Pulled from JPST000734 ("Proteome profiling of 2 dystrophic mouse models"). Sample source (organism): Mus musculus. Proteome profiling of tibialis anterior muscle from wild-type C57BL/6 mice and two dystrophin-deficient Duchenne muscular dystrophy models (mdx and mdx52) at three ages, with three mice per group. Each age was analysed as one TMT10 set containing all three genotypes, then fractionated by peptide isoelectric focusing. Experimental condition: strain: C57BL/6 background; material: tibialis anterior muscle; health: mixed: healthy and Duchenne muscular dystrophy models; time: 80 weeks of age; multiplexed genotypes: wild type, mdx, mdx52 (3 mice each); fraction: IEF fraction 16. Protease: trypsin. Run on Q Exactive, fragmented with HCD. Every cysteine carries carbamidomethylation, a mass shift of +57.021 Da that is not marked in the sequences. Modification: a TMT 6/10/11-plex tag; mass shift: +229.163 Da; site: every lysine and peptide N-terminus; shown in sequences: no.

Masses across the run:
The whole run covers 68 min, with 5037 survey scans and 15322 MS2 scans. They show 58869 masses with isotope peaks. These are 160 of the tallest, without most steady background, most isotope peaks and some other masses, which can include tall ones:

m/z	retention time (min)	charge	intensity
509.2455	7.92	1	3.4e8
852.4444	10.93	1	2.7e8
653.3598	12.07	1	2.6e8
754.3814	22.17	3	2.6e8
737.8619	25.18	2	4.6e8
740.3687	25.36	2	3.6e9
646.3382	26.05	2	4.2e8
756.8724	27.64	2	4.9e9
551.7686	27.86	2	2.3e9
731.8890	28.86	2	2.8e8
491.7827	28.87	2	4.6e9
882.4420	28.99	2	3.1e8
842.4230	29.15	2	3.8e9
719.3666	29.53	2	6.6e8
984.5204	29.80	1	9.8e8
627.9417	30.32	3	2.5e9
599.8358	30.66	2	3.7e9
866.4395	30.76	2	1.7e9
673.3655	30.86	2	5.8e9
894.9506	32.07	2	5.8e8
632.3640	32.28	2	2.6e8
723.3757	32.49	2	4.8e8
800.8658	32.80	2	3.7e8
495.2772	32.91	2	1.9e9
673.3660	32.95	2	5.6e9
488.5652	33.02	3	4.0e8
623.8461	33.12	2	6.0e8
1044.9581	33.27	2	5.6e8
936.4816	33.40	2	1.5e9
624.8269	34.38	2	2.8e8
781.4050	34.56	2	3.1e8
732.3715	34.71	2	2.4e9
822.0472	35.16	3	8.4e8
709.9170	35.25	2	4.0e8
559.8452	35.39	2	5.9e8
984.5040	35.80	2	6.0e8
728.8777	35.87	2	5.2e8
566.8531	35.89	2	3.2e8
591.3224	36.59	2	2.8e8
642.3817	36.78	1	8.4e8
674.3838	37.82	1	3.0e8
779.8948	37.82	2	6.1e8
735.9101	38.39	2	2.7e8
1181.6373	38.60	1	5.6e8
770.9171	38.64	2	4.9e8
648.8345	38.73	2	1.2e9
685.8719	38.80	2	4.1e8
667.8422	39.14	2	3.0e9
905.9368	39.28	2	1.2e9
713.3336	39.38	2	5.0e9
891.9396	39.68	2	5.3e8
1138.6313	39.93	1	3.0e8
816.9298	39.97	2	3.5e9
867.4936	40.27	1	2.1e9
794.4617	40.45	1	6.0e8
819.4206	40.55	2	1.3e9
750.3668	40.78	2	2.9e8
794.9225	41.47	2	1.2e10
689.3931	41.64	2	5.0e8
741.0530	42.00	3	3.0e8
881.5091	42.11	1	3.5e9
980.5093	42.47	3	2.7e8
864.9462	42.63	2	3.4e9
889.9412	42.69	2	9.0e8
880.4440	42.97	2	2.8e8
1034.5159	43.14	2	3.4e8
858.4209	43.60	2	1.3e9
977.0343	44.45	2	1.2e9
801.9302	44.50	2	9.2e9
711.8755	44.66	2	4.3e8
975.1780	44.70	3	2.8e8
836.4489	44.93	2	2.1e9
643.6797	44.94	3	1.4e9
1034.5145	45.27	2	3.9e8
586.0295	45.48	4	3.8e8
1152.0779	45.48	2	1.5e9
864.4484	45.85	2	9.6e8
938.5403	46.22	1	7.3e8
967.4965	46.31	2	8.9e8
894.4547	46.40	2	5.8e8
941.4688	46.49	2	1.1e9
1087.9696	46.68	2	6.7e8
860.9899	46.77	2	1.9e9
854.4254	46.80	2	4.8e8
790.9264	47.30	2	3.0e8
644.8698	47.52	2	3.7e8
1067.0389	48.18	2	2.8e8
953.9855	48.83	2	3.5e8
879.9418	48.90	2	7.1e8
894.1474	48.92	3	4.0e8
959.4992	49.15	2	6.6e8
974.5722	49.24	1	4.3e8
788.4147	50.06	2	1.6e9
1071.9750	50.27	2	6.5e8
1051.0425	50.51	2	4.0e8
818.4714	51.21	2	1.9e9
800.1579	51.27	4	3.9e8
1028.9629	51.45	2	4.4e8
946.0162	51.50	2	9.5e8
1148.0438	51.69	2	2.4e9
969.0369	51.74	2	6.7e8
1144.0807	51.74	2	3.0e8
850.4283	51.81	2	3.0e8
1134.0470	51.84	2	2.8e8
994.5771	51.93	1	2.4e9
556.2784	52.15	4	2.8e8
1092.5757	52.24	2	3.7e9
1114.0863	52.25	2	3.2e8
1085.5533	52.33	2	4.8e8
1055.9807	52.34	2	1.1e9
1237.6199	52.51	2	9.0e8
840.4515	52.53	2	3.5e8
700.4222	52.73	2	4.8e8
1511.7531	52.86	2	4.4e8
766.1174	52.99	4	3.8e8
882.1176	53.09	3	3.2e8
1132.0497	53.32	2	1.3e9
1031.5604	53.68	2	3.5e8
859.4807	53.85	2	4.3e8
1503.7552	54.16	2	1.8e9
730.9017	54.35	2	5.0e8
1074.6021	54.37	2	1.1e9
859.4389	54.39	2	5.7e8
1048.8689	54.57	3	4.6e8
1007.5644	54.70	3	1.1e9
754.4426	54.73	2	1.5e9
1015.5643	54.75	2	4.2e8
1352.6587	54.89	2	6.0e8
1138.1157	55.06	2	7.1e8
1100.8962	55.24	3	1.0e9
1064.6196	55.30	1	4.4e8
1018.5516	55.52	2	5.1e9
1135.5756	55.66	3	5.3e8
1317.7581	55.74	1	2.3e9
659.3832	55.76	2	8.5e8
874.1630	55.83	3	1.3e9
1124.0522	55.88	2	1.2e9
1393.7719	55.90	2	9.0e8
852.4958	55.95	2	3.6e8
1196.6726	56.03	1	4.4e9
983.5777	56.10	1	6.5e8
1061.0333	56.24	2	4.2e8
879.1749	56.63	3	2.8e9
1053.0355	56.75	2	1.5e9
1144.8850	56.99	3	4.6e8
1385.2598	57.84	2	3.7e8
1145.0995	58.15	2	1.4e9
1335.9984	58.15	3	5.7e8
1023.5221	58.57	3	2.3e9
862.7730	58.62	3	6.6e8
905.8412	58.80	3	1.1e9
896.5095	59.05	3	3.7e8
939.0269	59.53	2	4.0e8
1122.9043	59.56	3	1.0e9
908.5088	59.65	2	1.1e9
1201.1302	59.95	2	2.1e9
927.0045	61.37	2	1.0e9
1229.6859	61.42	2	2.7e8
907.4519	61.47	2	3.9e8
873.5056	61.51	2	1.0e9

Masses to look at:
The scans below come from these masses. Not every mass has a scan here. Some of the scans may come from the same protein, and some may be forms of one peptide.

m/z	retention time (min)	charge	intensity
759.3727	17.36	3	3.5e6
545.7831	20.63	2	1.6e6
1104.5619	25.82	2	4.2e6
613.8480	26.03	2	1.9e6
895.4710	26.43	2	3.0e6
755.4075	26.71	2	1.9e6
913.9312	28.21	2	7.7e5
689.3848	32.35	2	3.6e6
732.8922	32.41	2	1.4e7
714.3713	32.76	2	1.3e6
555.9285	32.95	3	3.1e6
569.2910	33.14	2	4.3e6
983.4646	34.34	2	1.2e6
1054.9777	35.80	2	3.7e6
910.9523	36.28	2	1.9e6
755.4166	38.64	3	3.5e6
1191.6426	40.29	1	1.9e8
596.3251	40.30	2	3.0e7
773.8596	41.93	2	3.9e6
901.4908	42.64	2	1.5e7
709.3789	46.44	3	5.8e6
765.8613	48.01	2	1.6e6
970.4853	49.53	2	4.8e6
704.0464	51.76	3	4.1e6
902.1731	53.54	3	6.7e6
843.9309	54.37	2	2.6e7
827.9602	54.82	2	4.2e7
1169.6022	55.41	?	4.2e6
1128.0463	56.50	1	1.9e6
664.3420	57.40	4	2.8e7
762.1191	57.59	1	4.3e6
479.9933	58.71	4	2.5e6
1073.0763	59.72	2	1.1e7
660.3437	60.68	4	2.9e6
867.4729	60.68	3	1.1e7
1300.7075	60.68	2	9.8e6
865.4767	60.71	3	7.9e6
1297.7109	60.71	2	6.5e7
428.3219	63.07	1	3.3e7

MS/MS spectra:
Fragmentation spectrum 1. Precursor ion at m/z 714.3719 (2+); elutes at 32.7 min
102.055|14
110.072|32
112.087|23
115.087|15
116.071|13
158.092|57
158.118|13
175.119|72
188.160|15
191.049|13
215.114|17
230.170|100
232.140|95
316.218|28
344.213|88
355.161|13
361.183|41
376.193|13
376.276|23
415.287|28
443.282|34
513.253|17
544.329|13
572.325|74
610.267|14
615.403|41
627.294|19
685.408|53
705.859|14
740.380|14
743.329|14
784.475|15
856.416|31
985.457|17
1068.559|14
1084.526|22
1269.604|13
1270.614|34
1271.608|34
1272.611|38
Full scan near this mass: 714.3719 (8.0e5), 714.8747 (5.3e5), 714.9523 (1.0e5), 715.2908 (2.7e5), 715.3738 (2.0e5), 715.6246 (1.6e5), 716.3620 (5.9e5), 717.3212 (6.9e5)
What each peak is: immonium E = 102.055 | immonium R-NH3 = 112.087 | y1-NH3 = 158.092 | y1 = 175.119 | y2-NH3 = 215.114 | tag ion = 230.170 | y2 = 232.140 | a1 = 316.218 | b1 = 344.213 | y3 = 361.183 | a2 = 415.287 | b2 = 443.282 | a3 = 544.329 | b3 = 572.325 | b4 = 685.408 | p-NH3++ = 705.859 | y7 = 743.329 | b5 = 784.475 | y8 = 856.416 | y9 = 985.457 | y10 = 1084.526
Candidates, best first:
1. NVELVD[Dehydrated]GEEGR (leaning, 75%)
2. NVELVDGE[Dehydrated]EGR (doubtful, 10%)

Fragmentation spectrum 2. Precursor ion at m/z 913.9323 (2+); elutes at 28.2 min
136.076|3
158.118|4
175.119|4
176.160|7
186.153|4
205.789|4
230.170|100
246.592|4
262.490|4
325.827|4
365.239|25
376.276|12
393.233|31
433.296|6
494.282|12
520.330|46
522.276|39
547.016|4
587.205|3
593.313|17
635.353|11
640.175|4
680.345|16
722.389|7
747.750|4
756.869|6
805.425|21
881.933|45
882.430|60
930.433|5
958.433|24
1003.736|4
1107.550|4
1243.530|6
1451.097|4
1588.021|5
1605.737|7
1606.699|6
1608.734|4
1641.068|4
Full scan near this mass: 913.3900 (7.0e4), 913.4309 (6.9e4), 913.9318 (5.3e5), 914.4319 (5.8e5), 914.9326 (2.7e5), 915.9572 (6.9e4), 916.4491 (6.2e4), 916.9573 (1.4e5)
What each peak is: immonium Y = 136.076 | tag ion = 230.170 | a1 = 365.239 | y1 = 376.276 | b1 = 393.233 | y2 = 433.296 | a2 = 494.282 | y3 = 520.330 | b2 = 522.276 | b3 = 593.313 | y4 = 635.353 | b4 = 680.345 | y5 = 722.389 | y6-CH4SO = 805.425 | p-CH4SO++ = 881.933 | p-CH4SO++ 13C = 882.430 | b6 = 958.433 | b9-CH4SO = 1243.530
Candidates, best first:
1. YEASYDM[Oxidation]SDSGK (confident, 99%)

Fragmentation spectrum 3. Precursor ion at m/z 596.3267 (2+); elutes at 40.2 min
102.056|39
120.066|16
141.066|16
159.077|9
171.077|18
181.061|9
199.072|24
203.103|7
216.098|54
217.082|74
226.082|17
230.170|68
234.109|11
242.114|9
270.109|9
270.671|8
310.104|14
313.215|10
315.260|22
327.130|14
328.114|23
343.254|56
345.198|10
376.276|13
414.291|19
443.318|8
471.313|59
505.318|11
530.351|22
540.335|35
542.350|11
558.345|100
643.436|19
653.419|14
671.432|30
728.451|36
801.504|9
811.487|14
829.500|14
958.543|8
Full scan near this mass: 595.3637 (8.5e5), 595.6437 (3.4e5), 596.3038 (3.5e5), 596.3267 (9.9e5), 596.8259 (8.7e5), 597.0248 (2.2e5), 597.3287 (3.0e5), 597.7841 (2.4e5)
What each peak is: y1-H2O = 102.056 | y1 = 120.066 | internal-GT-H2O = 141.066 | internal-GT = 159.077 | y2-H2O = 216.098 | y2-NH3 = 217.082 | tag ion = 230.170 | y2 = 234.109 | a1 = 315.260 | b1 = 343.254 | a2 = 443.318 | b2 = 471.313 | a3 = 530.351 | b3-H2O = 540.335 | b3 = 558.345 | a4 = 643.436 | b4-H2O = 653.419 | b4 = 671.432 | b5 = 728.451 | a6 = 801.504 | b6-H2O = 811.487 | b6 = 829.500 | b7 = 958.543
Candidates, best first:
1. LQSIGTENT (confident, 99%)

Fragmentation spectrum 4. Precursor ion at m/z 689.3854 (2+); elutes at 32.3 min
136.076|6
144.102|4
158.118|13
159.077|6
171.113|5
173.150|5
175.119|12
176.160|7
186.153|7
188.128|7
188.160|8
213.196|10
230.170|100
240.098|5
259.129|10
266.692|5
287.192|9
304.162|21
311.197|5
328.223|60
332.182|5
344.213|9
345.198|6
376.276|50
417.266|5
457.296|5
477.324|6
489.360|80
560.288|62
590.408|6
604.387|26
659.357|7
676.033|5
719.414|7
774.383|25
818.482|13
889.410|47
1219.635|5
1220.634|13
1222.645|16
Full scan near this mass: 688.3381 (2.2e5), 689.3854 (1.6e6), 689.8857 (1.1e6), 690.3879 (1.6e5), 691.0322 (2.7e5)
What each peak is: internal-GT = 159.077 | tag ion = 230.170 | b1 = 287.192 | b2 = 344.213 | y1 = 376.276 | a3 = 417.266 | y2 = 489.360 | b4 = 560.288 | y3 = 604.387 | b5 = 659.357 | y4 = 719.414 | b6 = 774.383 | y5 = 818.482 | b7 = 889.410
Candidates, best first:
1. GGTDVDDLK (confident, 99%)

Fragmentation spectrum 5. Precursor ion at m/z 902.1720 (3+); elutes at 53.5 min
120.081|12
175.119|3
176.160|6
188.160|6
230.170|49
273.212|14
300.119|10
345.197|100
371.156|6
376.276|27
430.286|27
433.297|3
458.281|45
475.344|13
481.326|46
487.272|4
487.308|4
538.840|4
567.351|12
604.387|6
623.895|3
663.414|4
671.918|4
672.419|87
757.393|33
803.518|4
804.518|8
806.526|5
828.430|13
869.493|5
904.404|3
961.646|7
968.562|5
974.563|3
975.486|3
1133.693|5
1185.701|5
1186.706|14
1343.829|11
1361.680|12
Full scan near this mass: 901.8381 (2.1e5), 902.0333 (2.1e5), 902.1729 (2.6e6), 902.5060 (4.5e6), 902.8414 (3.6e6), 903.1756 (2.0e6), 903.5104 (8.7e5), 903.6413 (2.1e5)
What each peak is: immonium F = 120.081 | tag ion = 230.170 | internal-PSD = 300.119 | b1 = 345.197 | internal-PSDA = 371.156 | y1 = 376.276 | a2 = 430.286 | b2 = 458.281 | y2 = 475.344 | y4++ = 481.326 | internal-KE = 487.308 | y5++ = 538.840 | y6++ = 567.351 | y3 = 604.387 | y7++ = 623.895 | y8-H2O++ = 663.414 | y8++ = 672.419 | b5 = 757.393 | b6 = 828.430 | internal-PLGDKE = 869.493 | y4 = 961.646 | y14++ = 974.563 | y6 = 1133.693 | y8 = 1343.829 | b11 = 1361.680
Candidates, best first:
1. DIPSDAFTGLDPLGDKEVK (confident, 99%)

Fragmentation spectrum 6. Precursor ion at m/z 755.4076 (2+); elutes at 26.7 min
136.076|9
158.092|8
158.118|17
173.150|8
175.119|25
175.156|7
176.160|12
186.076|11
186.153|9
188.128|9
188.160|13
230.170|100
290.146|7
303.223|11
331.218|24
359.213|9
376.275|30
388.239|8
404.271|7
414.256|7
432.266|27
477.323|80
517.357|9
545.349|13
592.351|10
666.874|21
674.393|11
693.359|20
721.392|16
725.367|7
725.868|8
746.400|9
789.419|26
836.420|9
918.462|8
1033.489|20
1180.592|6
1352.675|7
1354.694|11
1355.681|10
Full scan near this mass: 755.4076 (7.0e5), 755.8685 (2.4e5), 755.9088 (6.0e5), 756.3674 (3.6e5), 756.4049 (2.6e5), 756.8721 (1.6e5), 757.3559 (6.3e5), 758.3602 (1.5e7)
What each peak is: tag ion = 230.170 | a1 = 303.223 | b1 = 331.218 | y1 = 376.275 | a2 = 404.271 | b2-H2O = 414.256 | b2 = 432.266 | y2 = 477.323 | a3 = 517.357 | b3 = 545.349 | y3 = 592.351 | b4 = 674.393 | y4 = 721.392 | p-H2O++ = 746.400 | b5 = 789.419 | y5 = 836.420 | b6 = 918.462 | b7 = 1033.489
Candidates, best first:
1. TTIEDEDTK (confident, 99%)

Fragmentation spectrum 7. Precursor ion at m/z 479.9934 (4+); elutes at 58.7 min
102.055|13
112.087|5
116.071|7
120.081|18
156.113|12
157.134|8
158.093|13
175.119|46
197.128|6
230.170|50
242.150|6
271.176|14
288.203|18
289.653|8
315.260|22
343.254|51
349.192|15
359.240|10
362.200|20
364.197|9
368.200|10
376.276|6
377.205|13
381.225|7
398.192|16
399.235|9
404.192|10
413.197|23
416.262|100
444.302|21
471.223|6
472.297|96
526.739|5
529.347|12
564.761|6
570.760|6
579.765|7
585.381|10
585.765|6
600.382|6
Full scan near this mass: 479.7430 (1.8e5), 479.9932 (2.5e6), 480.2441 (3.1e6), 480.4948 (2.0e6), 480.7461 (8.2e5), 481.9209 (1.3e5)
What each peak is: immonium E = 102.055 | immonium R-NH3 = 112.087 | immonium F = 120.081 | y1-NH3 = 158.093 | y1 = 175.119 | tag ion = 230.170 | internal-AIG = 242.150 | y2-NH3 = 271.176 | y2 = 288.203 | a1 = 315.260 | b1 = 343.254 | y3 = 359.240 | y4-NH3 = 399.235 | y4 = 416.262 | a2 = 444.302 | b2 = 472.297 | y5 = 529.347 | b3 = 585.381 | y6 = 600.382
Candidates, best first:
1. LEISDEFSEAIGALR with a calcium ion in place of two protons (+37.947 Da) (unlocalised) (fairly confident, 90%)

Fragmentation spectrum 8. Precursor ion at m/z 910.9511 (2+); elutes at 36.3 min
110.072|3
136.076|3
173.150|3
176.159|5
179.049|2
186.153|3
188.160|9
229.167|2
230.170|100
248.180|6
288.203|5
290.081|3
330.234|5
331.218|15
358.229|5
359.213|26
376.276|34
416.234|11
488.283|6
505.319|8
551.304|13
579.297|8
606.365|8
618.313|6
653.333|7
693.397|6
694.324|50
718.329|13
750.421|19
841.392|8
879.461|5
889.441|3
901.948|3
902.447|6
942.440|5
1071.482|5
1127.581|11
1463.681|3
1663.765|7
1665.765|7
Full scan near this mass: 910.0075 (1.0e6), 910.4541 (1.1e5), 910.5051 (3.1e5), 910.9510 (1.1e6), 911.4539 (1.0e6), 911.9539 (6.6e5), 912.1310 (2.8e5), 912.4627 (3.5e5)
What each peak is: immonium Y = 136.076 | tag ion = 230.170 | a1 = 331.218 | b1 = 359.213 | y1 = 376.276 | b2 = 416.234 | y2 = 505.319 | a3 = 551.304 | b3 = 579.297 | y3 = 606.365 | y4 = 693.397 | b4 = 694.324 | y5 = 750.421 | b5 = 841.392 | y6 = 879.461 | p-H2O++ = 901.948 | p-H2O++ 13C = 902.447 | b6 = 942.440 | b7 = 1071.482 | y8 = 1127.581
Candidates, best first:
1. EGYDFTEGSTEK (confident, 99%)

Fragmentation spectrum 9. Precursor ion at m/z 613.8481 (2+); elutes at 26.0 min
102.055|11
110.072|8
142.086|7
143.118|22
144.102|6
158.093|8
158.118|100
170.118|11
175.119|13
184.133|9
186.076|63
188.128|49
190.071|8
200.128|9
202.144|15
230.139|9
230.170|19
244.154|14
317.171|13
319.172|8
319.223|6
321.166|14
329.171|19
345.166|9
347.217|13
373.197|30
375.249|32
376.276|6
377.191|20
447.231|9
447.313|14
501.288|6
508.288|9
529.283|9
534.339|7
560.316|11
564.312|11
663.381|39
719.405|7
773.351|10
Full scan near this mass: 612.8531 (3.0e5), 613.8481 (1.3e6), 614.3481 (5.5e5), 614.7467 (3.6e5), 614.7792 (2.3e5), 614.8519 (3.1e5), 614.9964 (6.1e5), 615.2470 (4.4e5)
What each peak is: -
Candidates, best first: unknown

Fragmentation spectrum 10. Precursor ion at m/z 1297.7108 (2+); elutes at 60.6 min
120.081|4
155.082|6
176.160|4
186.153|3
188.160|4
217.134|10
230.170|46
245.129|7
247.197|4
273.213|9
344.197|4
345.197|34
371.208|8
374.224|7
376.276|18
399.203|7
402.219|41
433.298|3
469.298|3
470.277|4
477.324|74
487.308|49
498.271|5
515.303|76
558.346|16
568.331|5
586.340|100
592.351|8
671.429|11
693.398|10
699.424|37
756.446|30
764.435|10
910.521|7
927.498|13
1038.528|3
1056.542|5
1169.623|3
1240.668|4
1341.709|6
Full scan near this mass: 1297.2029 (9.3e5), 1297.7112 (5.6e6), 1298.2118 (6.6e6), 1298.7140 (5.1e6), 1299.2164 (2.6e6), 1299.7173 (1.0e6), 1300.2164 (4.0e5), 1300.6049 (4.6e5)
What each peak is: immonium F = 120.081 | internal-GP = 155.082 | internal-PF-CO = 217.134 | tag ion = 230.170 | internal-PF = 245.129 | internal-PFV = 344.197 | b1 = 345.197 | a2 = 374.224 | y1 = 376.276 | internal-PGPF = 399.203 | b2 = 402.219 | y2 = 477.324 | a3 = 487.308 | internal-PGPFV = 498.271 | b3 = 515.303 | a4 = 558.346 | b4-H2O = 568.331 | b4 = 586.340 | y3 = 592.351 | a5 = 671.429 | y4 = 693.398 | b5 = 699.424 | b6 = 756.446 | y5 = 764.435 | b8 = 910.521 | y6 = 927.498 | y7-H2O = 1038.528 | y7 = 1056.542 | y8 = 1169.623 | y9 = 1240.668 | y10 = 1341.709
Candidates, best first:
1. DGLALGPGPFVTALEYATDTK (confident, 99%)

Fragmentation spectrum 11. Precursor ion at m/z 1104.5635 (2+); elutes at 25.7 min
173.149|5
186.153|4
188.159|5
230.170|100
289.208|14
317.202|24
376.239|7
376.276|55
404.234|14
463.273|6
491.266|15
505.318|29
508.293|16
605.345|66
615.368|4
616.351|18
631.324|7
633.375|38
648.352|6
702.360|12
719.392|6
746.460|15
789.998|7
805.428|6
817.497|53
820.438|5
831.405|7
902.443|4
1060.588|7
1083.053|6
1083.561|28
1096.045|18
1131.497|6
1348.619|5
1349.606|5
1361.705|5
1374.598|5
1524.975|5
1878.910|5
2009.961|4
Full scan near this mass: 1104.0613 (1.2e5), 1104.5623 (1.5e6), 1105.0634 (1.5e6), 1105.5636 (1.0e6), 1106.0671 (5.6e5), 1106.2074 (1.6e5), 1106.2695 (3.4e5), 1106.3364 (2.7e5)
What each peak is: tag ion = 230.170 | a1 = 289.208 | b1 = 317.202 | a2 = 376.239 | y1 = 376.276 | b2 = 404.234 | a3 = 463.273 | b3 = 491.266 | y2 = 505.318 | y3-H2O = 615.368 | y3-NH3 = 616.351 | y3 = 633.375 | y4 = 746.460 | y5 = 817.497 | y7 = 1060.588 | p-NH3++ = 1096.045 | b11-NH3 = 1374.598
Candidates, best first:
1. SSSRAEAN[Deamidated]DQDAIQEK (fairly confident, 85%)
2. something else (doubtful, 15%)

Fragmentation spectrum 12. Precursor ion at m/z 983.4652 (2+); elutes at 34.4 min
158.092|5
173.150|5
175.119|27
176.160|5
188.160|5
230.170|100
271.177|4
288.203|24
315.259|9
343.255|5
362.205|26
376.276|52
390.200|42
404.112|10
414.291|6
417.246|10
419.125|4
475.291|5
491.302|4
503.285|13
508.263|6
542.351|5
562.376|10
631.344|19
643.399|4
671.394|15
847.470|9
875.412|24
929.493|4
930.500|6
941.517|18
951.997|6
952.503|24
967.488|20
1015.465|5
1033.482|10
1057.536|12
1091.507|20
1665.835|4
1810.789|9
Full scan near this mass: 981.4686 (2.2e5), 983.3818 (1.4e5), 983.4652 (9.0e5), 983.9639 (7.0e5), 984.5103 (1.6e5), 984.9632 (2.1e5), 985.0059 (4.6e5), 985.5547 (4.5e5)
What each peak is: y1-NH3 = 158.092 | y1 = 175.119 | tag ion = 230.170 | y2-NH3 = 271.177 | y2 = 288.203 | a1 = 362.205 | b1 = 390.200 | y3 = 417.246 | internal-CEE = 419.125 | a2 = 475.291 | b2 = 503.285 | b3 = 631.344 | b5 = 875.412 | b7-H2O = 1015.465 | b7 = 1033.482 | y9 = 1091.507
Candidates, best first:
1. CLQEDSAVQCEELR (confident, 99%)

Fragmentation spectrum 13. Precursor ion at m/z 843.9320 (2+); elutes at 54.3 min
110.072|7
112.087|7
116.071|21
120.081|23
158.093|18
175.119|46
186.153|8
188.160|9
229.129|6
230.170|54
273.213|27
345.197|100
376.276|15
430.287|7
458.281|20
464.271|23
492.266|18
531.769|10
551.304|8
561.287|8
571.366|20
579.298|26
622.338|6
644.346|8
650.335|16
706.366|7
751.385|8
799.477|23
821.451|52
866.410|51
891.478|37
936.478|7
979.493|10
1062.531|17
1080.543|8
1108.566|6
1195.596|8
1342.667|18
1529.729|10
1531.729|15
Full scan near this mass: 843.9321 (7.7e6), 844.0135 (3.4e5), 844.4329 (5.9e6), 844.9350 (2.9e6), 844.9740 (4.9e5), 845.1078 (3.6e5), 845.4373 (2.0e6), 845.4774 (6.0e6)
What each peak is: immonium R-NH3 = 112.087 | immonium F = 120.081 | y1-NH3 = 158.093 | y1 = 175.119 | y2-NH3 = 229.129 | tag ion = 230.170 | b1 = 345.197 | b2 = 492.266 | a3 = 551.304 | b3-H2O = 561.287 | b3 = 579.298 | a4 = 622.338 | b4 = 650.335 | b5 = 751.385 | y7 = 821.451 | b6 = 866.410 | y8 = 936.478 | b7 = 979.493 | b8-H2O = 1062.531 | b8 = 1080.543 | y10 = 1108.566 | y11 = 1195.596 | y12 = 1342.667
Candidates, best first:
1. DFSATDLTE[Methyl]FAAR (fairly confident, 90%)

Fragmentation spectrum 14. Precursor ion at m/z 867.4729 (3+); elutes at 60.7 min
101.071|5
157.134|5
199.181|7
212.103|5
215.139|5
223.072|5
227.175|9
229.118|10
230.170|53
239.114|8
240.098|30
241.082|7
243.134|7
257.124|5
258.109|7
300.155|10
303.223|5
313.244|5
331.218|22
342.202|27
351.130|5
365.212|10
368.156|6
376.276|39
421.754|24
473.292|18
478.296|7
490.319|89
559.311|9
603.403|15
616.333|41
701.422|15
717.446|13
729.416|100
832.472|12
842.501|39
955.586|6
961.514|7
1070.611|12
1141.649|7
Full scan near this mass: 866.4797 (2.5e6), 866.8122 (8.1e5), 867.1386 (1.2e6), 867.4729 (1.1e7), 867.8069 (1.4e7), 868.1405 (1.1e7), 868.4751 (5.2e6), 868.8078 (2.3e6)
What each peak is: immonium Q = 101.071 | internal-II-CO = 199.181 | internal-LE-CO = 215.139 | internal-II = 227.175 | internal-LD = 229.118 | tag ion = 230.170 | internal-EQ-H2O = 240.098 | internal-LE = 243.134 | internal-QQ = 257.124 | internal-EQ = 258.109 | internal-LDA = 300.155 | a1 = 303.223 | b1 = 331.218 | internal-ILD = 342.202 | y1 = 376.276 | y2-NH3 = 473.292 | y2 = 490.319 | b3 = 559.311 | y3 = 603.403 | b4 = 616.333 | a5 = 701.422 | y4 = 717.446 | b5 = 729.416 | y5 = 832.472 | b6 = 842.501 | b7 = 955.586 | y6 = 961.514 | b8 = 1070.611 | b9 = 1141.649
Candidates, best first:
1. TPMGIILDALEQQEDNINK (confident, 99%)

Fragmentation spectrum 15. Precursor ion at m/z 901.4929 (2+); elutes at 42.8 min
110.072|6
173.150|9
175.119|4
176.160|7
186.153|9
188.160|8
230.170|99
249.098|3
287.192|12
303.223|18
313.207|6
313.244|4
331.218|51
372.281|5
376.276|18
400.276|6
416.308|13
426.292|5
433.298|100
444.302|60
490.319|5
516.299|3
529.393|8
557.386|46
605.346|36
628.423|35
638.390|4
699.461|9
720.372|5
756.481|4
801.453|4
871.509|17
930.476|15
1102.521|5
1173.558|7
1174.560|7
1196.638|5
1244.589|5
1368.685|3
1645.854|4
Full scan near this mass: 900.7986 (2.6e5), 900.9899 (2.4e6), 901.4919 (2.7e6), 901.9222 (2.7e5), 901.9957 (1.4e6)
What each peak is: y1 = 175.119 | tag ion = 230.170 | a1 = 303.223 | y2-H2O = 313.207 | b1 = 331.218 | a2 = 416.308 | b2-H2O = 426.292 | b2 = 444.302 | b5 = 801.453 | b6-H2O = 930.476
Candidates, best first:
1. TLGNWM[Oxidation]VYFLRR selected as M+1 (doubtful, 15%)
2. TLLSPGGSTEVPGNSR selected as M+1 (doubtful, 15%)
3. something else (leaning, 70%)

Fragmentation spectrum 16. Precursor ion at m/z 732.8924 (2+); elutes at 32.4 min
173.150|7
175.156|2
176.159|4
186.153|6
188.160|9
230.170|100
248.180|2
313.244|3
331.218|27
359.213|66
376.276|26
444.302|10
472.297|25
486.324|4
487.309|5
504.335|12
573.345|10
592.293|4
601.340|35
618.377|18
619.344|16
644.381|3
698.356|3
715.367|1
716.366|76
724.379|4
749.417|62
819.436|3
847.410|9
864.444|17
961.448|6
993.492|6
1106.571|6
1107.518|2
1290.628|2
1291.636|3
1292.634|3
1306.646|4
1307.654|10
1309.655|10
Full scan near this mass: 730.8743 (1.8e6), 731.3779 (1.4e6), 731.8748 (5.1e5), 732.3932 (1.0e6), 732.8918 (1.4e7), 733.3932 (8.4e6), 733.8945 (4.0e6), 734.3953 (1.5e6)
What each peak is: tag ion = 230.170 | a1 = 331.218 | b1 = 359.213 | y1 = 376.276 | a2 = 444.302 | b2 = 472.297 | y2-H2O = 486.324 | y2-NH3 = 487.309 | y2 = 504.335 | a3 = 573.345 | b3 = 601.340 | y3 = 618.377 | b4-H2O = 698.356 | b4 = 716.366 | p-NH3++ = 724.379 | y4 = 749.417 | b5 = 847.410 | y5 = 864.444 | b6 = 961.448 | y6 = 993.492 | y7 = 1106.571
Candidates, best first:
1. ELEDMNQK (confident, 99%)

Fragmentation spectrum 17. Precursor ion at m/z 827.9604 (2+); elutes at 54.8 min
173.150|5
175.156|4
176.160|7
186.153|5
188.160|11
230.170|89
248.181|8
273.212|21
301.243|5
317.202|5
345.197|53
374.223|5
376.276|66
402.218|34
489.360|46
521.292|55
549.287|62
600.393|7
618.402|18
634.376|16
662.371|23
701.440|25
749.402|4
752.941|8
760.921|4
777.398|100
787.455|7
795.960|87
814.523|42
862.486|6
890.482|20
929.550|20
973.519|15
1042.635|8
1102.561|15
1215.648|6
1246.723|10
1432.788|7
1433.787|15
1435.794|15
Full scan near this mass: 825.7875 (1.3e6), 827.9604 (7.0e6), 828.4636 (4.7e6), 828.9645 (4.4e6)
What each peak is: tag ion = 230.170 | a1 = 317.202 | b1 = 345.197 | a2 = 374.223 | y1 = 376.276 | b2 = 402.218 | y2 = 489.360 | a3 = 521.292 | b3 = 549.287 | y3-H2O = 600.393 | y3 = 618.402 | a4 = 634.376 | b4 = 662.371 | y4-CH4SO = 701.440 | a5 = 749.402 | b5 = 777.398 | p-CH4SO++ = 795.960 | y5-CH4SO = 814.523 | a6 = 862.486 | b6 = 890.482 | y6-CH4SO = 929.550 | b7-CH4SO = 973.519 | y7-CH4SO = 1042.635 | b8-CH4SO = 1102.561 | b9-CH4SO = 1215.648 | y9-CH4SO = 1246.723
Candidates, best first:
1. DGFIDLM[Oxidation]ELK (confident, 99%)

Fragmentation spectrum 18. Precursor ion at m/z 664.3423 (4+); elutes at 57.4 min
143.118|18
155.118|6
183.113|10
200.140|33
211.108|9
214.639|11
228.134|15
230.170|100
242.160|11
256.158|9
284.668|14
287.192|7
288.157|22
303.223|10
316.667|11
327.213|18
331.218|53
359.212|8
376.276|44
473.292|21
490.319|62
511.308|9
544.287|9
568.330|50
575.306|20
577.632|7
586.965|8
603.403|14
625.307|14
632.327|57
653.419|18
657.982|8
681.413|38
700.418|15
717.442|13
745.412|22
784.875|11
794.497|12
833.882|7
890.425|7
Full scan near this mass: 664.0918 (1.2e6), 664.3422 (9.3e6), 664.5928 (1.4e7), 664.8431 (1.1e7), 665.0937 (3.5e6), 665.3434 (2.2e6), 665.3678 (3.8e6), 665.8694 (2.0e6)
Against scan 14, the neutral mass is about 53.94 Da heavier. The peaks in common include that scan's b1, y1, y2, y3 and y4.
What each peak is: internal-NI-CO = 200.140 | internal-NI = 228.134 | tag ion = 230.170 | a1 = 303.223 | b1 = 331.218 | y1 = 376.276 | y2-NH3 = 473.292 | y2 = 490.319 | b3-CH4SO = 511.308 | b4-CH4SO = 568.330 | b3 = 575.306 | y3 = 603.403 | b4 = 632.327 | b5-CH4SO = 681.413 | y4-NH3 = 700.418 | y4 = 717.442 | b5 = 745.412 | y11++ = 784.875 | b6-CH4SO = 794.497 | y12-NH3++ = 833.882 | y13-NH3++ = 890.425
Candidates, best first:
1. TPM[Oxidation]GIILDALEQQEDNINK with a calcium ion in place of two protons (+37.947 Da); the site is not settled (fairly confident, 85%)
2. TP[Oxidation]MGIILDALEQQEDNINK and a calcium ion in place of two protons (+37.947 Da), position not fixed by the fragments (doubtful, 5%)

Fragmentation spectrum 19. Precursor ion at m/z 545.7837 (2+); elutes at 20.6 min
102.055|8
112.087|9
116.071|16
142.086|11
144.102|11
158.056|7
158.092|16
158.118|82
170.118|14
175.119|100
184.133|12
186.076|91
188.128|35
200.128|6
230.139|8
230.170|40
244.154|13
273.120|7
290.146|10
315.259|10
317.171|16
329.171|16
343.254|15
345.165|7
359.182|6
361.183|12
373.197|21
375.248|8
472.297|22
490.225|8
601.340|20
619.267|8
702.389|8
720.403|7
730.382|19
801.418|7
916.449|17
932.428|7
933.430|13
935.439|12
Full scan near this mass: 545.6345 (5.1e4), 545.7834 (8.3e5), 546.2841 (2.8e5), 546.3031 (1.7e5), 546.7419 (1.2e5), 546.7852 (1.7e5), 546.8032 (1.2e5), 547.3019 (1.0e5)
What each peak is: immonium E = 102.055 | immonium R-NH3 = 112.087 | y1-NH3 = 158.092 | y1 = 175.119 | tag ion = 230.170 | y2-NH3 = 273.120 | y2 = 290.146 | a1 = 315.259 | b1 = 343.254 | y3 = 361.183 | b2 = 472.297 | y4 = 490.225 | b3 = 601.340 | y5 = 619.267 | a4 = 702.389 | b4 = 730.382 | b5 = 801.418 | b6 = 916.449
Candidates, best first:
1. LEEEADR (confident, 99%)

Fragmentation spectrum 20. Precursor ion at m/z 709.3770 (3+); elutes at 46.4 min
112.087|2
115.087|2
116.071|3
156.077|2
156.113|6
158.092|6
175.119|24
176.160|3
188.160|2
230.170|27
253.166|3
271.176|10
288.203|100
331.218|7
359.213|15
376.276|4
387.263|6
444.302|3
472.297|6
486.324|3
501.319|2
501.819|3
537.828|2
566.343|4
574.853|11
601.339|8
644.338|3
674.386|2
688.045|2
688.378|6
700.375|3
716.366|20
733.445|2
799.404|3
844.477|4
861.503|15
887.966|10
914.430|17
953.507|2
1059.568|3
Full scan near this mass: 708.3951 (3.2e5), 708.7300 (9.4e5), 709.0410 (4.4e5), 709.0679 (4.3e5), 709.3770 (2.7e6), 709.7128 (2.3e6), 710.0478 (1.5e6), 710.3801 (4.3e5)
Relative to scan 16, this peptide measures about 661.34 Da heavier. The peaks in common include that scan's b1, b2, b3 and b4.
What each peak is: immonium R-NH3 = 112.087 | y1-NH3 = 158.092 | y1 = 175.119 | tag ion = 230.170 | y2-NH3 = 271.176 | y2 = 288.203 | a1 = 331.218 | b1 = 359.213 | a2 = 444.302 | b2 = 472.297 | internal-QK = 486.324 | y6-H2O++ = 501.819 | y7-NH3++ = 566.343 | y7++ = 574.853 | b3 = 601.339 | p-CH4SO+++ = 688.045 | p-CH4SO+++ 13C = 688.378 | b4 = 716.366 | internal-KLFD = 733.445 | b5-CH4SO = 799.404 | b6-CH4SO = 914.430
Candidates, best first:
1. ELEDM[Oxidation]N[Deamidated]QKLFDLR (fairly confident, 95%)

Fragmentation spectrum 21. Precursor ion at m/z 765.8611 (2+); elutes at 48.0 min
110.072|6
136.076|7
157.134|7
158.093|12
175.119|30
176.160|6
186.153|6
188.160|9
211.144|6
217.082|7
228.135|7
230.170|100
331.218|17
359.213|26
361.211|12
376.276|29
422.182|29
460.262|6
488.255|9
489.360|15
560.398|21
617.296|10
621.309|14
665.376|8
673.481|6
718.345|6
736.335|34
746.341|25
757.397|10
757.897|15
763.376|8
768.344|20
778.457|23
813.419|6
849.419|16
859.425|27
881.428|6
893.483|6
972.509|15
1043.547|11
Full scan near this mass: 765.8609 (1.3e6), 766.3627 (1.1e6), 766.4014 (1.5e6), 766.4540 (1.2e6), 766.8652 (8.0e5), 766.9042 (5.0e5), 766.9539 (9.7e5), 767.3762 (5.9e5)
What each peak is: immonium Y = 136.076 | y1-NH3 = 158.093 | y1 = 175.119 | tag ion = 230.170 | b1 = 361.211 | y3 = 422.182 | y6 = 763.376 | b4 = 768.344 | b5 = 881.428
Candidates, best first:
1. MYEDLLDSCR (confident, 99%)
Apparently also in the isolation window: EEEELIALK, 2+, precursor 766.45. Ions: y1 = 376.276 | b2 = 488.255 | y2 = 489.360 | y3 = 560.398 | b3 = 617.296 | y4 = 673.481 | b4 = 746.341 | b5 = 859.425 | b6 = 972.509 | b7 = 1043.547

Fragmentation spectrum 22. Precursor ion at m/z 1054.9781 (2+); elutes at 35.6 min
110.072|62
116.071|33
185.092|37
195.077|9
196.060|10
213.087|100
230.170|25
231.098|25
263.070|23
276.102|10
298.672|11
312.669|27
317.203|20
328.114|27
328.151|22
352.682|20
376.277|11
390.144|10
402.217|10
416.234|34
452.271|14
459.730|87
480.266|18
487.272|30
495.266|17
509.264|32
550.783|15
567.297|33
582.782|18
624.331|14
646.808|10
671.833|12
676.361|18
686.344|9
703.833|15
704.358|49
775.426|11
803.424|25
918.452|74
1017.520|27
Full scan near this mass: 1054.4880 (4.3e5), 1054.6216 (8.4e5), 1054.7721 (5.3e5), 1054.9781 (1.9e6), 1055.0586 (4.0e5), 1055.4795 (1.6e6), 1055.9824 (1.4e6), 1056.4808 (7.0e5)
What each peak is: immonium H = 110.072 | y1 = 116.071 | y2-H2O = 213.087 | tag ion = 230.170 | y2 = 231.098 | internal-M[Oxidation]D = 263.070 | internal-M[Oxidation]Q = 276.102 | b1 = 317.203 | internal-DPD = 328.114 | y3 = 328.151 | internal-M[Oxidation]QN = 390.144 | a2 = 452.271 | b2 = 480.266 | b3 = 567.297 | b8++ = 582.782 | b9++ = 646.808 | a4 = 676.361 | b4-H2O = 686.344 | b10++ = 703.833 | b4 = 704.358 | a5 = 775.426 | b5 = 803.424 | b6 = 918.452 | b7 = 1017.520
Candidates, best first:
1. SYSHVDVM[Oxidation]QNIM[Oxidation]DPDP (confident, 99%)

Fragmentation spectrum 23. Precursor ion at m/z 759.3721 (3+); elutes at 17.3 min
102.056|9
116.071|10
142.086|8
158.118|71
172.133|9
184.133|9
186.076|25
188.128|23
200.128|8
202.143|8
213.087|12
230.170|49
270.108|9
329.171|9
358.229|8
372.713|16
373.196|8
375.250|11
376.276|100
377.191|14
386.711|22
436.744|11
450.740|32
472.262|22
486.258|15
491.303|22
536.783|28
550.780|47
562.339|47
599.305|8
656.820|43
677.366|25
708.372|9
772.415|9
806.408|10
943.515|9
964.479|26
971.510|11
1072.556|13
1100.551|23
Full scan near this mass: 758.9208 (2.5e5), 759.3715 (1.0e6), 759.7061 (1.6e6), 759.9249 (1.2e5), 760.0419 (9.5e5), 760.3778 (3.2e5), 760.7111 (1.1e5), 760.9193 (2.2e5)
What each peak is: immonium E = 102.056 | internal-PD = 213.087 | tag ion = 230.170 | internal-PDG = 270.108 | b1 = 358.229 | y1 = 376.276 | b4++ = 386.711 | b5++ = 450.740 | b6++ = 486.258 | y2 = 491.303 | b7++ = 550.780 | y3 = 562.339 | b8++ = 599.305 | b9++ = 656.820 | y4 = 677.366 | b4 = 772.415 | y5 = 806.408 | a6 = 943.515 | y7 = 964.479 | b6 = 971.510 | a7 = 1072.556 | b7 = 1100.551
Candidates, best first:
1. QREEQAEPDGTEDADK (confident, 99%)

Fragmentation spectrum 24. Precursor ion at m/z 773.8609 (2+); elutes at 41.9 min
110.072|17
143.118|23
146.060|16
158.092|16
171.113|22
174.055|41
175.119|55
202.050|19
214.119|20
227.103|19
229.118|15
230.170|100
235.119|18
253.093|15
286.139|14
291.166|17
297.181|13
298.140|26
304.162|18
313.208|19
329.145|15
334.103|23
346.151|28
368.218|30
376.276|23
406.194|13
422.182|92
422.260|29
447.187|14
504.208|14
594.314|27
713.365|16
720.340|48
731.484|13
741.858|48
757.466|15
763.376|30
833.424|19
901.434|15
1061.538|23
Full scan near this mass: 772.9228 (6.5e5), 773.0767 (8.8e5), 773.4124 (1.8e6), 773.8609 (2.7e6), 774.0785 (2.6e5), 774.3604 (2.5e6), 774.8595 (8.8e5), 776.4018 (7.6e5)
Against scan 21, this peptide measures about 16.00 Da heavier. The peaks in common include that scan's y1, y3 and y6.
What each peak is: y1-NH3 = 158.092 | y1 = 175.119 | tag ion = 230.170 | y3 = 422.182 | b4-CH4SO = 720.340 | p-CH4SO++ = 741.858 | y6 = 763.376 | b5-CH4SO = 833.424 | b7-CH4SO = 1061.538
Candidates, best first:
1. M[Oxidation]YEDLLDSCR (fairly confident, 90%)

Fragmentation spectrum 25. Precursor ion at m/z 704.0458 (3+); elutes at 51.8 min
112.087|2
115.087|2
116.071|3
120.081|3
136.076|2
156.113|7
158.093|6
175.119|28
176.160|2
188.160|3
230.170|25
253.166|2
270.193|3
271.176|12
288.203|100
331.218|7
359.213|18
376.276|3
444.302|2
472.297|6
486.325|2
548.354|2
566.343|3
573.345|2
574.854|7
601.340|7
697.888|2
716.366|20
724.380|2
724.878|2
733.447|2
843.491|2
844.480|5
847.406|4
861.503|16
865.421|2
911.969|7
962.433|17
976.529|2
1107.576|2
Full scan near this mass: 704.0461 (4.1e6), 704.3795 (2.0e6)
Compared with scan 20, the neutral mass is about 15.99 Da lighter. Recurring here: scan 20's b1, b2, b3, b4, y1, y2 and y7++.
What each peak is: immonium R-NH3 = 112.087 | immonium F = 120.081 | y1-NH3 = 158.093 | y1 = 175.119 | tag ion = 230.170 | y2-H2O = 270.193 | y2-NH3 = 271.176 | y2 = 288.203 | a1 = 331.218 | b1 = 359.213 | a2 = 444.302 | b2 = 472.297 | internal-QK = 486.325 | y7-NH3++ = 566.343 | a3 = 573.345 | y7++ = 574.854 | b3 = 601.340 | y9++ = 697.888 | b4 = 716.366 | b8++ = 724.380 | b8++ 13C = 724.878 | internal-KLFD = 733.447 | b5 = 847.406 | b11++ = 911.969 | b6 = 962.433
Candidates, best first:
1. ELEDMN[Deamidated]QKLFDLR (confident, 99%)

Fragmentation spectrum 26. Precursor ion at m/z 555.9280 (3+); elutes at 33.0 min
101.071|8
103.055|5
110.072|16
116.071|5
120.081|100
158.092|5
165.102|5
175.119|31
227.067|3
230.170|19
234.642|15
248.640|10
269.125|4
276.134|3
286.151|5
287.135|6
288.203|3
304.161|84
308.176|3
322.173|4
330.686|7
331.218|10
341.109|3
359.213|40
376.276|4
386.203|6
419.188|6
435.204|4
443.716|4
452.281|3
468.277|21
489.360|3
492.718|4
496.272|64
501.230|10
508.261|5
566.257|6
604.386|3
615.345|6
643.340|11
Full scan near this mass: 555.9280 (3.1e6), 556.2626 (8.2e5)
What each peak is: immonium Q = 101.071 | immonium H = 110.072 | immonium F = 120.081 | y1-NH3 = 158.092 | y1 = 175.119 | tag ion = 230.170 | b2++ = 248.640 | internal-FQ = 276.134 | y2-H2O = 286.151 | y2-NH3 = 287.135 | y2 = 304.161 | b3++ = 322.173 | a1 = 331.218 | b1 = 359.213 | b4++ = 386.203 | y3 = 419.188 | b5-NH3++ = 435.204 | b5++ = 443.716 | a2 = 468.277 | b6-NH3++ = 492.718 | b2 = 496.272 | b6++ = 501.230 | y4 = 566.257 | a3 = 615.345 | b3 = 643.340
Candidates, best first:
1. EHFQDDVFN[Deamidated]ER (confident, 99%)

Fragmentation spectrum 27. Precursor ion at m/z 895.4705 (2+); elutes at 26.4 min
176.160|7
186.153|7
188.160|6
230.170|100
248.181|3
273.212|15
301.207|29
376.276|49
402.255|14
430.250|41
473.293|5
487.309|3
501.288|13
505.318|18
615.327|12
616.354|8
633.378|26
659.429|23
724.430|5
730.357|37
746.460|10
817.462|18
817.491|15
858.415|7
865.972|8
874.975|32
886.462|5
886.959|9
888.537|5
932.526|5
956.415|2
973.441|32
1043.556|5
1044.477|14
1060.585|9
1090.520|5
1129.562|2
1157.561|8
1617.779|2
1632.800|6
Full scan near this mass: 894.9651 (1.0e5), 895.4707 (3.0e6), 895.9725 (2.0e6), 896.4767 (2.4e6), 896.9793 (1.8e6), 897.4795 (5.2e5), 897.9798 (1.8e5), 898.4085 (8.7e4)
Relative to scan 11, the neutral mass is about 418.19 Da lighter. Recurring here: that scan's y1, y2, y3, y4, y5 and y7.
What each peak is: tag ion = 230.170 | a1 = 273.212 | b1 = 301.207 | y1 = 376.276 | a2 = 402.255 | b2 = 430.250 | a3 = 473.293 | y2-H2O = 487.309 | b3 = 501.288 | y2 = 505.318 | b4 = 615.327 | y3-NH3 = 616.354 | y3 = 633.378 | b5 = 730.357 | y4 = 746.460 | y5 = 817.491 | b6 = 858.415 | p-H2O++ = 886.462 | p-NH3++ = 886.959 | y6 = 932.526 | b7-NH3 = 956.415 | b7 = 973.441 | y7-NH3 = 1043.556 | b8 = 1044.477 | y7 = 1060.585 | a9 = 1129.562 | b9 = 1157.561
Candidates, best first:
1. AEANDQDAIQEK (confident, 99%)

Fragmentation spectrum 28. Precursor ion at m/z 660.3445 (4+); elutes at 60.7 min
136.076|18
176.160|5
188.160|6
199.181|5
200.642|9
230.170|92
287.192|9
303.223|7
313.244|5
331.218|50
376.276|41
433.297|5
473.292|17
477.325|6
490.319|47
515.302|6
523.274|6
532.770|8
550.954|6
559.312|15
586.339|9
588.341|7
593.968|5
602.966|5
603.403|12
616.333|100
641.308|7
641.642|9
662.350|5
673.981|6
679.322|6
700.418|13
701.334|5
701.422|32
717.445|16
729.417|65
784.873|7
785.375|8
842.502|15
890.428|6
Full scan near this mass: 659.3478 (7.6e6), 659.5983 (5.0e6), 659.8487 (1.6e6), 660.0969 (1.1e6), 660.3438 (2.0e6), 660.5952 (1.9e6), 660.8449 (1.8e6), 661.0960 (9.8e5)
Relative to scan 14, this peptide measures about 37.95 Da heavier. Shared peaks include that scan's b3, b4, b5, b6, y1, y2, y3 and y4.
What each peak is: tag ion = 230.170 | a1 = 303.223 | b1 = 331.218 | y1 = 376.276 | y2-NH3 = 473.292 | y2 = 490.319 | b3 = 559.312 | a4 = 588.341 | y3 = 603.403 | b4 = 616.333 | y4-NH3 = 700.418 | a5 = 701.422 | y4 = 717.445 | b5 = 729.417 | y11++ = 784.873 | y11++ 13C = 785.375 | b6 = 842.502 | y13-NH3++ = 890.428
Candidates, best first:
1. TPMGIILDALEQQEDNINK plus a potassium ion in place of a proton (+37.956 Da), site not determined (fairly confident, 90%)

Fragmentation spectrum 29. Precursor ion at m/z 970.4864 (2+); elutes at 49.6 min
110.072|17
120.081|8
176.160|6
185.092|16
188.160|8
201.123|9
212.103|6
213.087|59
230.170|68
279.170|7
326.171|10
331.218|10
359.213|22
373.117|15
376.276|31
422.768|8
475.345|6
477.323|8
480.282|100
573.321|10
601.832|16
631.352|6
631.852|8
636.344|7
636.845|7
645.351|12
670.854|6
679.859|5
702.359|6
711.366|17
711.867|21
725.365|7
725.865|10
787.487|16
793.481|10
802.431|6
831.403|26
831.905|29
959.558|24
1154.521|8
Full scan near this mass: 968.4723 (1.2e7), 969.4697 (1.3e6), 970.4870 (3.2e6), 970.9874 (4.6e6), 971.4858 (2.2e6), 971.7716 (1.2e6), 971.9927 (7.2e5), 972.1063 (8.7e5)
What each peak is: immonium F = 120.081 | tag ion = 230.170 | y2 = 279.170 | internal-PDI = 326.171 | a1 = 331.218 | b1 = 359.213 | internal-CPD = 373.117 | b6++ = 601.832 | b7-H2O++ = 636.344 | b7-H2O++ 13C = 636.845 | b7++ = 645.351 | b8++ = 725.365 | b8++ 13C = 725.865 | b10++ = 831.403 | b10++ 13C = 831.905 | b4 = 959.558
Candidates, best first:
1. EKQDWGSCPDIF (confident, 99%)

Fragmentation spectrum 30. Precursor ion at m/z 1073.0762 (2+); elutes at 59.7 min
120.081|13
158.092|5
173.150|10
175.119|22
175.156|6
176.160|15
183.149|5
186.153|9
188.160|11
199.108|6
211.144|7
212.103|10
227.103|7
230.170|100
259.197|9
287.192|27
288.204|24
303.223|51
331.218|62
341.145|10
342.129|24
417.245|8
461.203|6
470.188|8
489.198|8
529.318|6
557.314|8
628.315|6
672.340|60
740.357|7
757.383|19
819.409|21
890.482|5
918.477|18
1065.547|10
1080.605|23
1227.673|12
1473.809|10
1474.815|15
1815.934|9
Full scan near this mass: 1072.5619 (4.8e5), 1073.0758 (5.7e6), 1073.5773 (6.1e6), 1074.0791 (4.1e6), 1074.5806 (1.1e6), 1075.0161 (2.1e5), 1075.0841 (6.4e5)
What each peak is: immonium F = 120.081 | y1-NH3 = 158.092 | y1 = 175.119 | internal-PL-CO = 183.149 | internal-PE-CO = 199.108 | internal-PL = 211.144 | internal-PN = 212.103 | internal-PE = 227.103 | tag ion = 230.170 | y2 = 288.204 | a1 = 303.223 | b1 = 331.218 | internal-PNE = 341.145 | internal-PED = 342.129 | y3 = 417.245 | internal-PNEE = 470.188 | internal-PEDF = 489.198 | a3 = 529.318 | b3 = 557.314 | b4 = 672.340 | y6-NH3 = 740.357 | y6 = 757.383 | b5 = 819.409 | a6 = 890.482 | b6 = 918.477 | b7 = 1065.547 | y9 = 1080.605 | y10 = 1227.673 | y12 = 1473.809 | y12 13C = 1474.815
Candidates, best first:
1. TPEDFVFPLLPNEELR (confident, 99%)

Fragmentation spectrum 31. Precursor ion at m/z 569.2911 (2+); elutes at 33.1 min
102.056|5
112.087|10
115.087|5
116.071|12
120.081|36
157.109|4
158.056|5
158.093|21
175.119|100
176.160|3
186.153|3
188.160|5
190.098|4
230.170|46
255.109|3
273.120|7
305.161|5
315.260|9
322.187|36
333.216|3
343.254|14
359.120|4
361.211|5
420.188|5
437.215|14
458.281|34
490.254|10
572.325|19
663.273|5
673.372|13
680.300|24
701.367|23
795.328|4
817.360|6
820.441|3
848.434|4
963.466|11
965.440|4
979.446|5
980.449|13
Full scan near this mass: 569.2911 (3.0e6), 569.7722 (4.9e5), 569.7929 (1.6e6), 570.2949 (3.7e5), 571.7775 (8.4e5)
What each peak is: immonium E = 102.056 | immonium R-NH3 = 112.087 | immonium F = 120.081 | y1-H2O = 157.109 | y1-NH3 = 158.093 | y1 = 175.119 | tag ion = 230.170 | y2-NH3 = 273.120 | a1 = 315.260 | b1 = 343.254 | internal-DNE = 359.120 | y3-NH3 = 420.188 | y3 = 437.215 | b2 = 458.281 | b3 = 572.325 | y5-NH3 = 663.273 | a4 = 673.372 | y5 = 680.300 | b4 = 701.367 | y6 = 795.328 | a5 = 820.441 | b5 = 848.434 | b6 = 963.466
Candidates, best first:
1. LDNEFDR (confident, 99%)

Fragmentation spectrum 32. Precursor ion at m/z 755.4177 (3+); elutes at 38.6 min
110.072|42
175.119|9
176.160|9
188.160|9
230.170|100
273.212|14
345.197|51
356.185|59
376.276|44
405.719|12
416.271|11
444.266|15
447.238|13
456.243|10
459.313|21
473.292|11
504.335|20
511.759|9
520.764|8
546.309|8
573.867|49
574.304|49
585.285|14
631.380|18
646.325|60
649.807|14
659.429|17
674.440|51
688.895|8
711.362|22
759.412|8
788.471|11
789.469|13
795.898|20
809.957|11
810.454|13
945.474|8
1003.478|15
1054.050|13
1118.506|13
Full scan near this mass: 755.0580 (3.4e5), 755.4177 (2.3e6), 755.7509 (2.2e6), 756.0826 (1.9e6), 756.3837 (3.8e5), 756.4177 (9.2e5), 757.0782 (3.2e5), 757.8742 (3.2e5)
What each peak is: tag ion = 230.170 | b1 = 345.197 | y1 = 376.276 | a2 = 416.271 | b2 = 444.266 | internal-DK = 473.292 | y2 = 504.335 | y6++ = 573.867 | y7++ = 631.380 | b4 = 646.325 | y4 = 674.440 | y8++ = 688.895 | b5 = 759.412 | y5 = 789.469 | b10++ = 795.898 | y10++ = 809.957 | y10++ 13C = 810.454 | b7 = 1003.478 | b8 = 1118.506
Candidates, best first:
1. DVSDIEDDKDGIQK (fairly confident, 90%)

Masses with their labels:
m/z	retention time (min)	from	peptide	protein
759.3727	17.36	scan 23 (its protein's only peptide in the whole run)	QREEQAEPDGTEDADK	Myh6 (rests on one peptide)
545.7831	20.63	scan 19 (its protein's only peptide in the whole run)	LEEEADR	Cul4b (or a close relative) (rests on one peptide)
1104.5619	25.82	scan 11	SSSRAEAN[Deamidated]DQDAIQEK	Myot
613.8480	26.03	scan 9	unknown	-
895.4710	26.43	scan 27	AEANDQDAIQEK	Myot
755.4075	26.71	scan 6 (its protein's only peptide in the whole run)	TTIEDEDTK	Camk2a (or a close relative) (rests on one peptide)
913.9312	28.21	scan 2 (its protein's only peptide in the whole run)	YEASYDM[Oxidation]SDSGK	Pfkp (rests on one peptide)
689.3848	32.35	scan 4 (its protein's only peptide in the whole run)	GGTDVDDLK	Kif1b (rests on one peptide)
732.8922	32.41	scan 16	ELEDMNQK	Tnni2
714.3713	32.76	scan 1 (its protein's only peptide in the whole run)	NVELVD[Dehydrated]GEEGR (site uncertain)	Hk2 (rests on one peptide)
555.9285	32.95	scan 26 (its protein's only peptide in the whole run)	EHFQDDVFN[Deamidated]ER	Nampt (rests on one peptide)
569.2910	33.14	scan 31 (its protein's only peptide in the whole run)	LDNEFDR	Emilin2 (rests on one peptide)
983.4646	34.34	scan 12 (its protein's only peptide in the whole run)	CLQEDSAVQCEELR	Gcc2 (rests on one peptide)
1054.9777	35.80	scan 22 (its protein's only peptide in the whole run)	SYSHVDVM[Oxidation]QNIM[Oxidation]DPDP	Mcat (rests on one peptide)
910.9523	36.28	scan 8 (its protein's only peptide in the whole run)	EGYDFTEGSTEK	Svep1 (rests on one peptide)
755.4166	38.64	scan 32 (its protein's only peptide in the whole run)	DVSDIEDDKDGIQK	Hk2 (rests on one peptide)
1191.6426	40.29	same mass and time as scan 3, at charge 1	LQSIGTENT	Aldoa
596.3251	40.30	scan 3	LQSIGTENT	Aldoa
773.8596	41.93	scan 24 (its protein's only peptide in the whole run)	M[Oxidation]YEDLLDSCR	Csprs (or a close relative) (rests on one peptide)
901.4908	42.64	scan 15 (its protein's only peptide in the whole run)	TLGNWM[Oxidation]VYFLRR selected as M+1 (only a guess)	Dnah10, if the peptide is right (rests on one peptide)
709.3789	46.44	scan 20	ELEDM[Oxidation]N[Deamidated]QKLFDLR	Tnni2
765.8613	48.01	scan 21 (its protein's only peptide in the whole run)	MYEDLLDSCR	Csprs (or a close relative) (rests on one peptide)
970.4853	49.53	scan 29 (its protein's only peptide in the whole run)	EKQDWGSCPDIF	Osbp (rests on one peptide)
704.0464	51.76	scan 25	ELEDMN[Deamidated]QKLFDLR	Tnni2
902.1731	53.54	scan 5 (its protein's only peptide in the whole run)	DIPSDAFTGLDPLGDKEVK	Dab2 (rests on one peptide)
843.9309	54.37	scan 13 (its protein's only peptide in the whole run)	DFSATDLTE[Methyl]FAAR	Acaa2 (rests on one peptide)
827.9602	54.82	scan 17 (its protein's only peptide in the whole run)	DGFIDLM[Oxidation]ELK	Efhd1 (or a close relative) (rests on one peptide)
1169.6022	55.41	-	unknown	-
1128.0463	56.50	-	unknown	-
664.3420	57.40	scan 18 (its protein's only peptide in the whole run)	TPM[Oxidation]GIILDALEQQEDNINK plus a calcium ion in place of two protons (+37.947 Da), site not determined (site uncertain)	Arl6ip5 (rests on one peptide)
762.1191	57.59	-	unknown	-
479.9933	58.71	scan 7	LEISDEFSEAIGALR plus a calcium ion in place of two protons (+37.947 Da), site not determined	Ehd2
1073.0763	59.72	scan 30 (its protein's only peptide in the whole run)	TPEDFVFPLLPNEELR	Arih2 (rests on one peptide)
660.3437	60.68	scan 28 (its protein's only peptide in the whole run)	TPMGIILDALEQQEDNINK with a potassium ion in place of a proton (+37.956 Da) (unlocalised)	Arl6ip5 (rests on one peptide)
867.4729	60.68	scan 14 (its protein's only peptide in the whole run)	TPMGIILDALEQQEDNINK	Arl6ip5 (rests on one peptide)
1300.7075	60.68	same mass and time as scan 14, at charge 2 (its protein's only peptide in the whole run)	TPMGIILDALEQQEDNINK	Arl6ip5 (rests on one peptide)
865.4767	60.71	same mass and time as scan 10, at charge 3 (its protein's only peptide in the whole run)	DGLALGPGPFVTALEYATDTK	Hdhd2 (rests on one peptide)
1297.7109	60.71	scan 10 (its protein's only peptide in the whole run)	DGLALGPGPFVTALEYATDTK	Hdhd2 (rests on one peptide)
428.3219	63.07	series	probably an ethoxylated polymer, in a series 44.026 Da apart in neutral mass	-

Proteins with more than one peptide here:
- Scans 1 and 32: 2 peptides of Hexokinase-2 (Hk2, O08528). These scans cover residues 338-351 and 692-702 of its 917 residues.
- Scans 11 and 27: 2 peptides of Myotilin (Myot, Q9JIF9). These scans cover residues 229-244 of its 496 residues.
- Scans 16, 20 and 25: 2 peptides of Troponin I, fast skeletal muscle (Tnni2, P13412). These scans cover residues 92-104 of its 182 residues.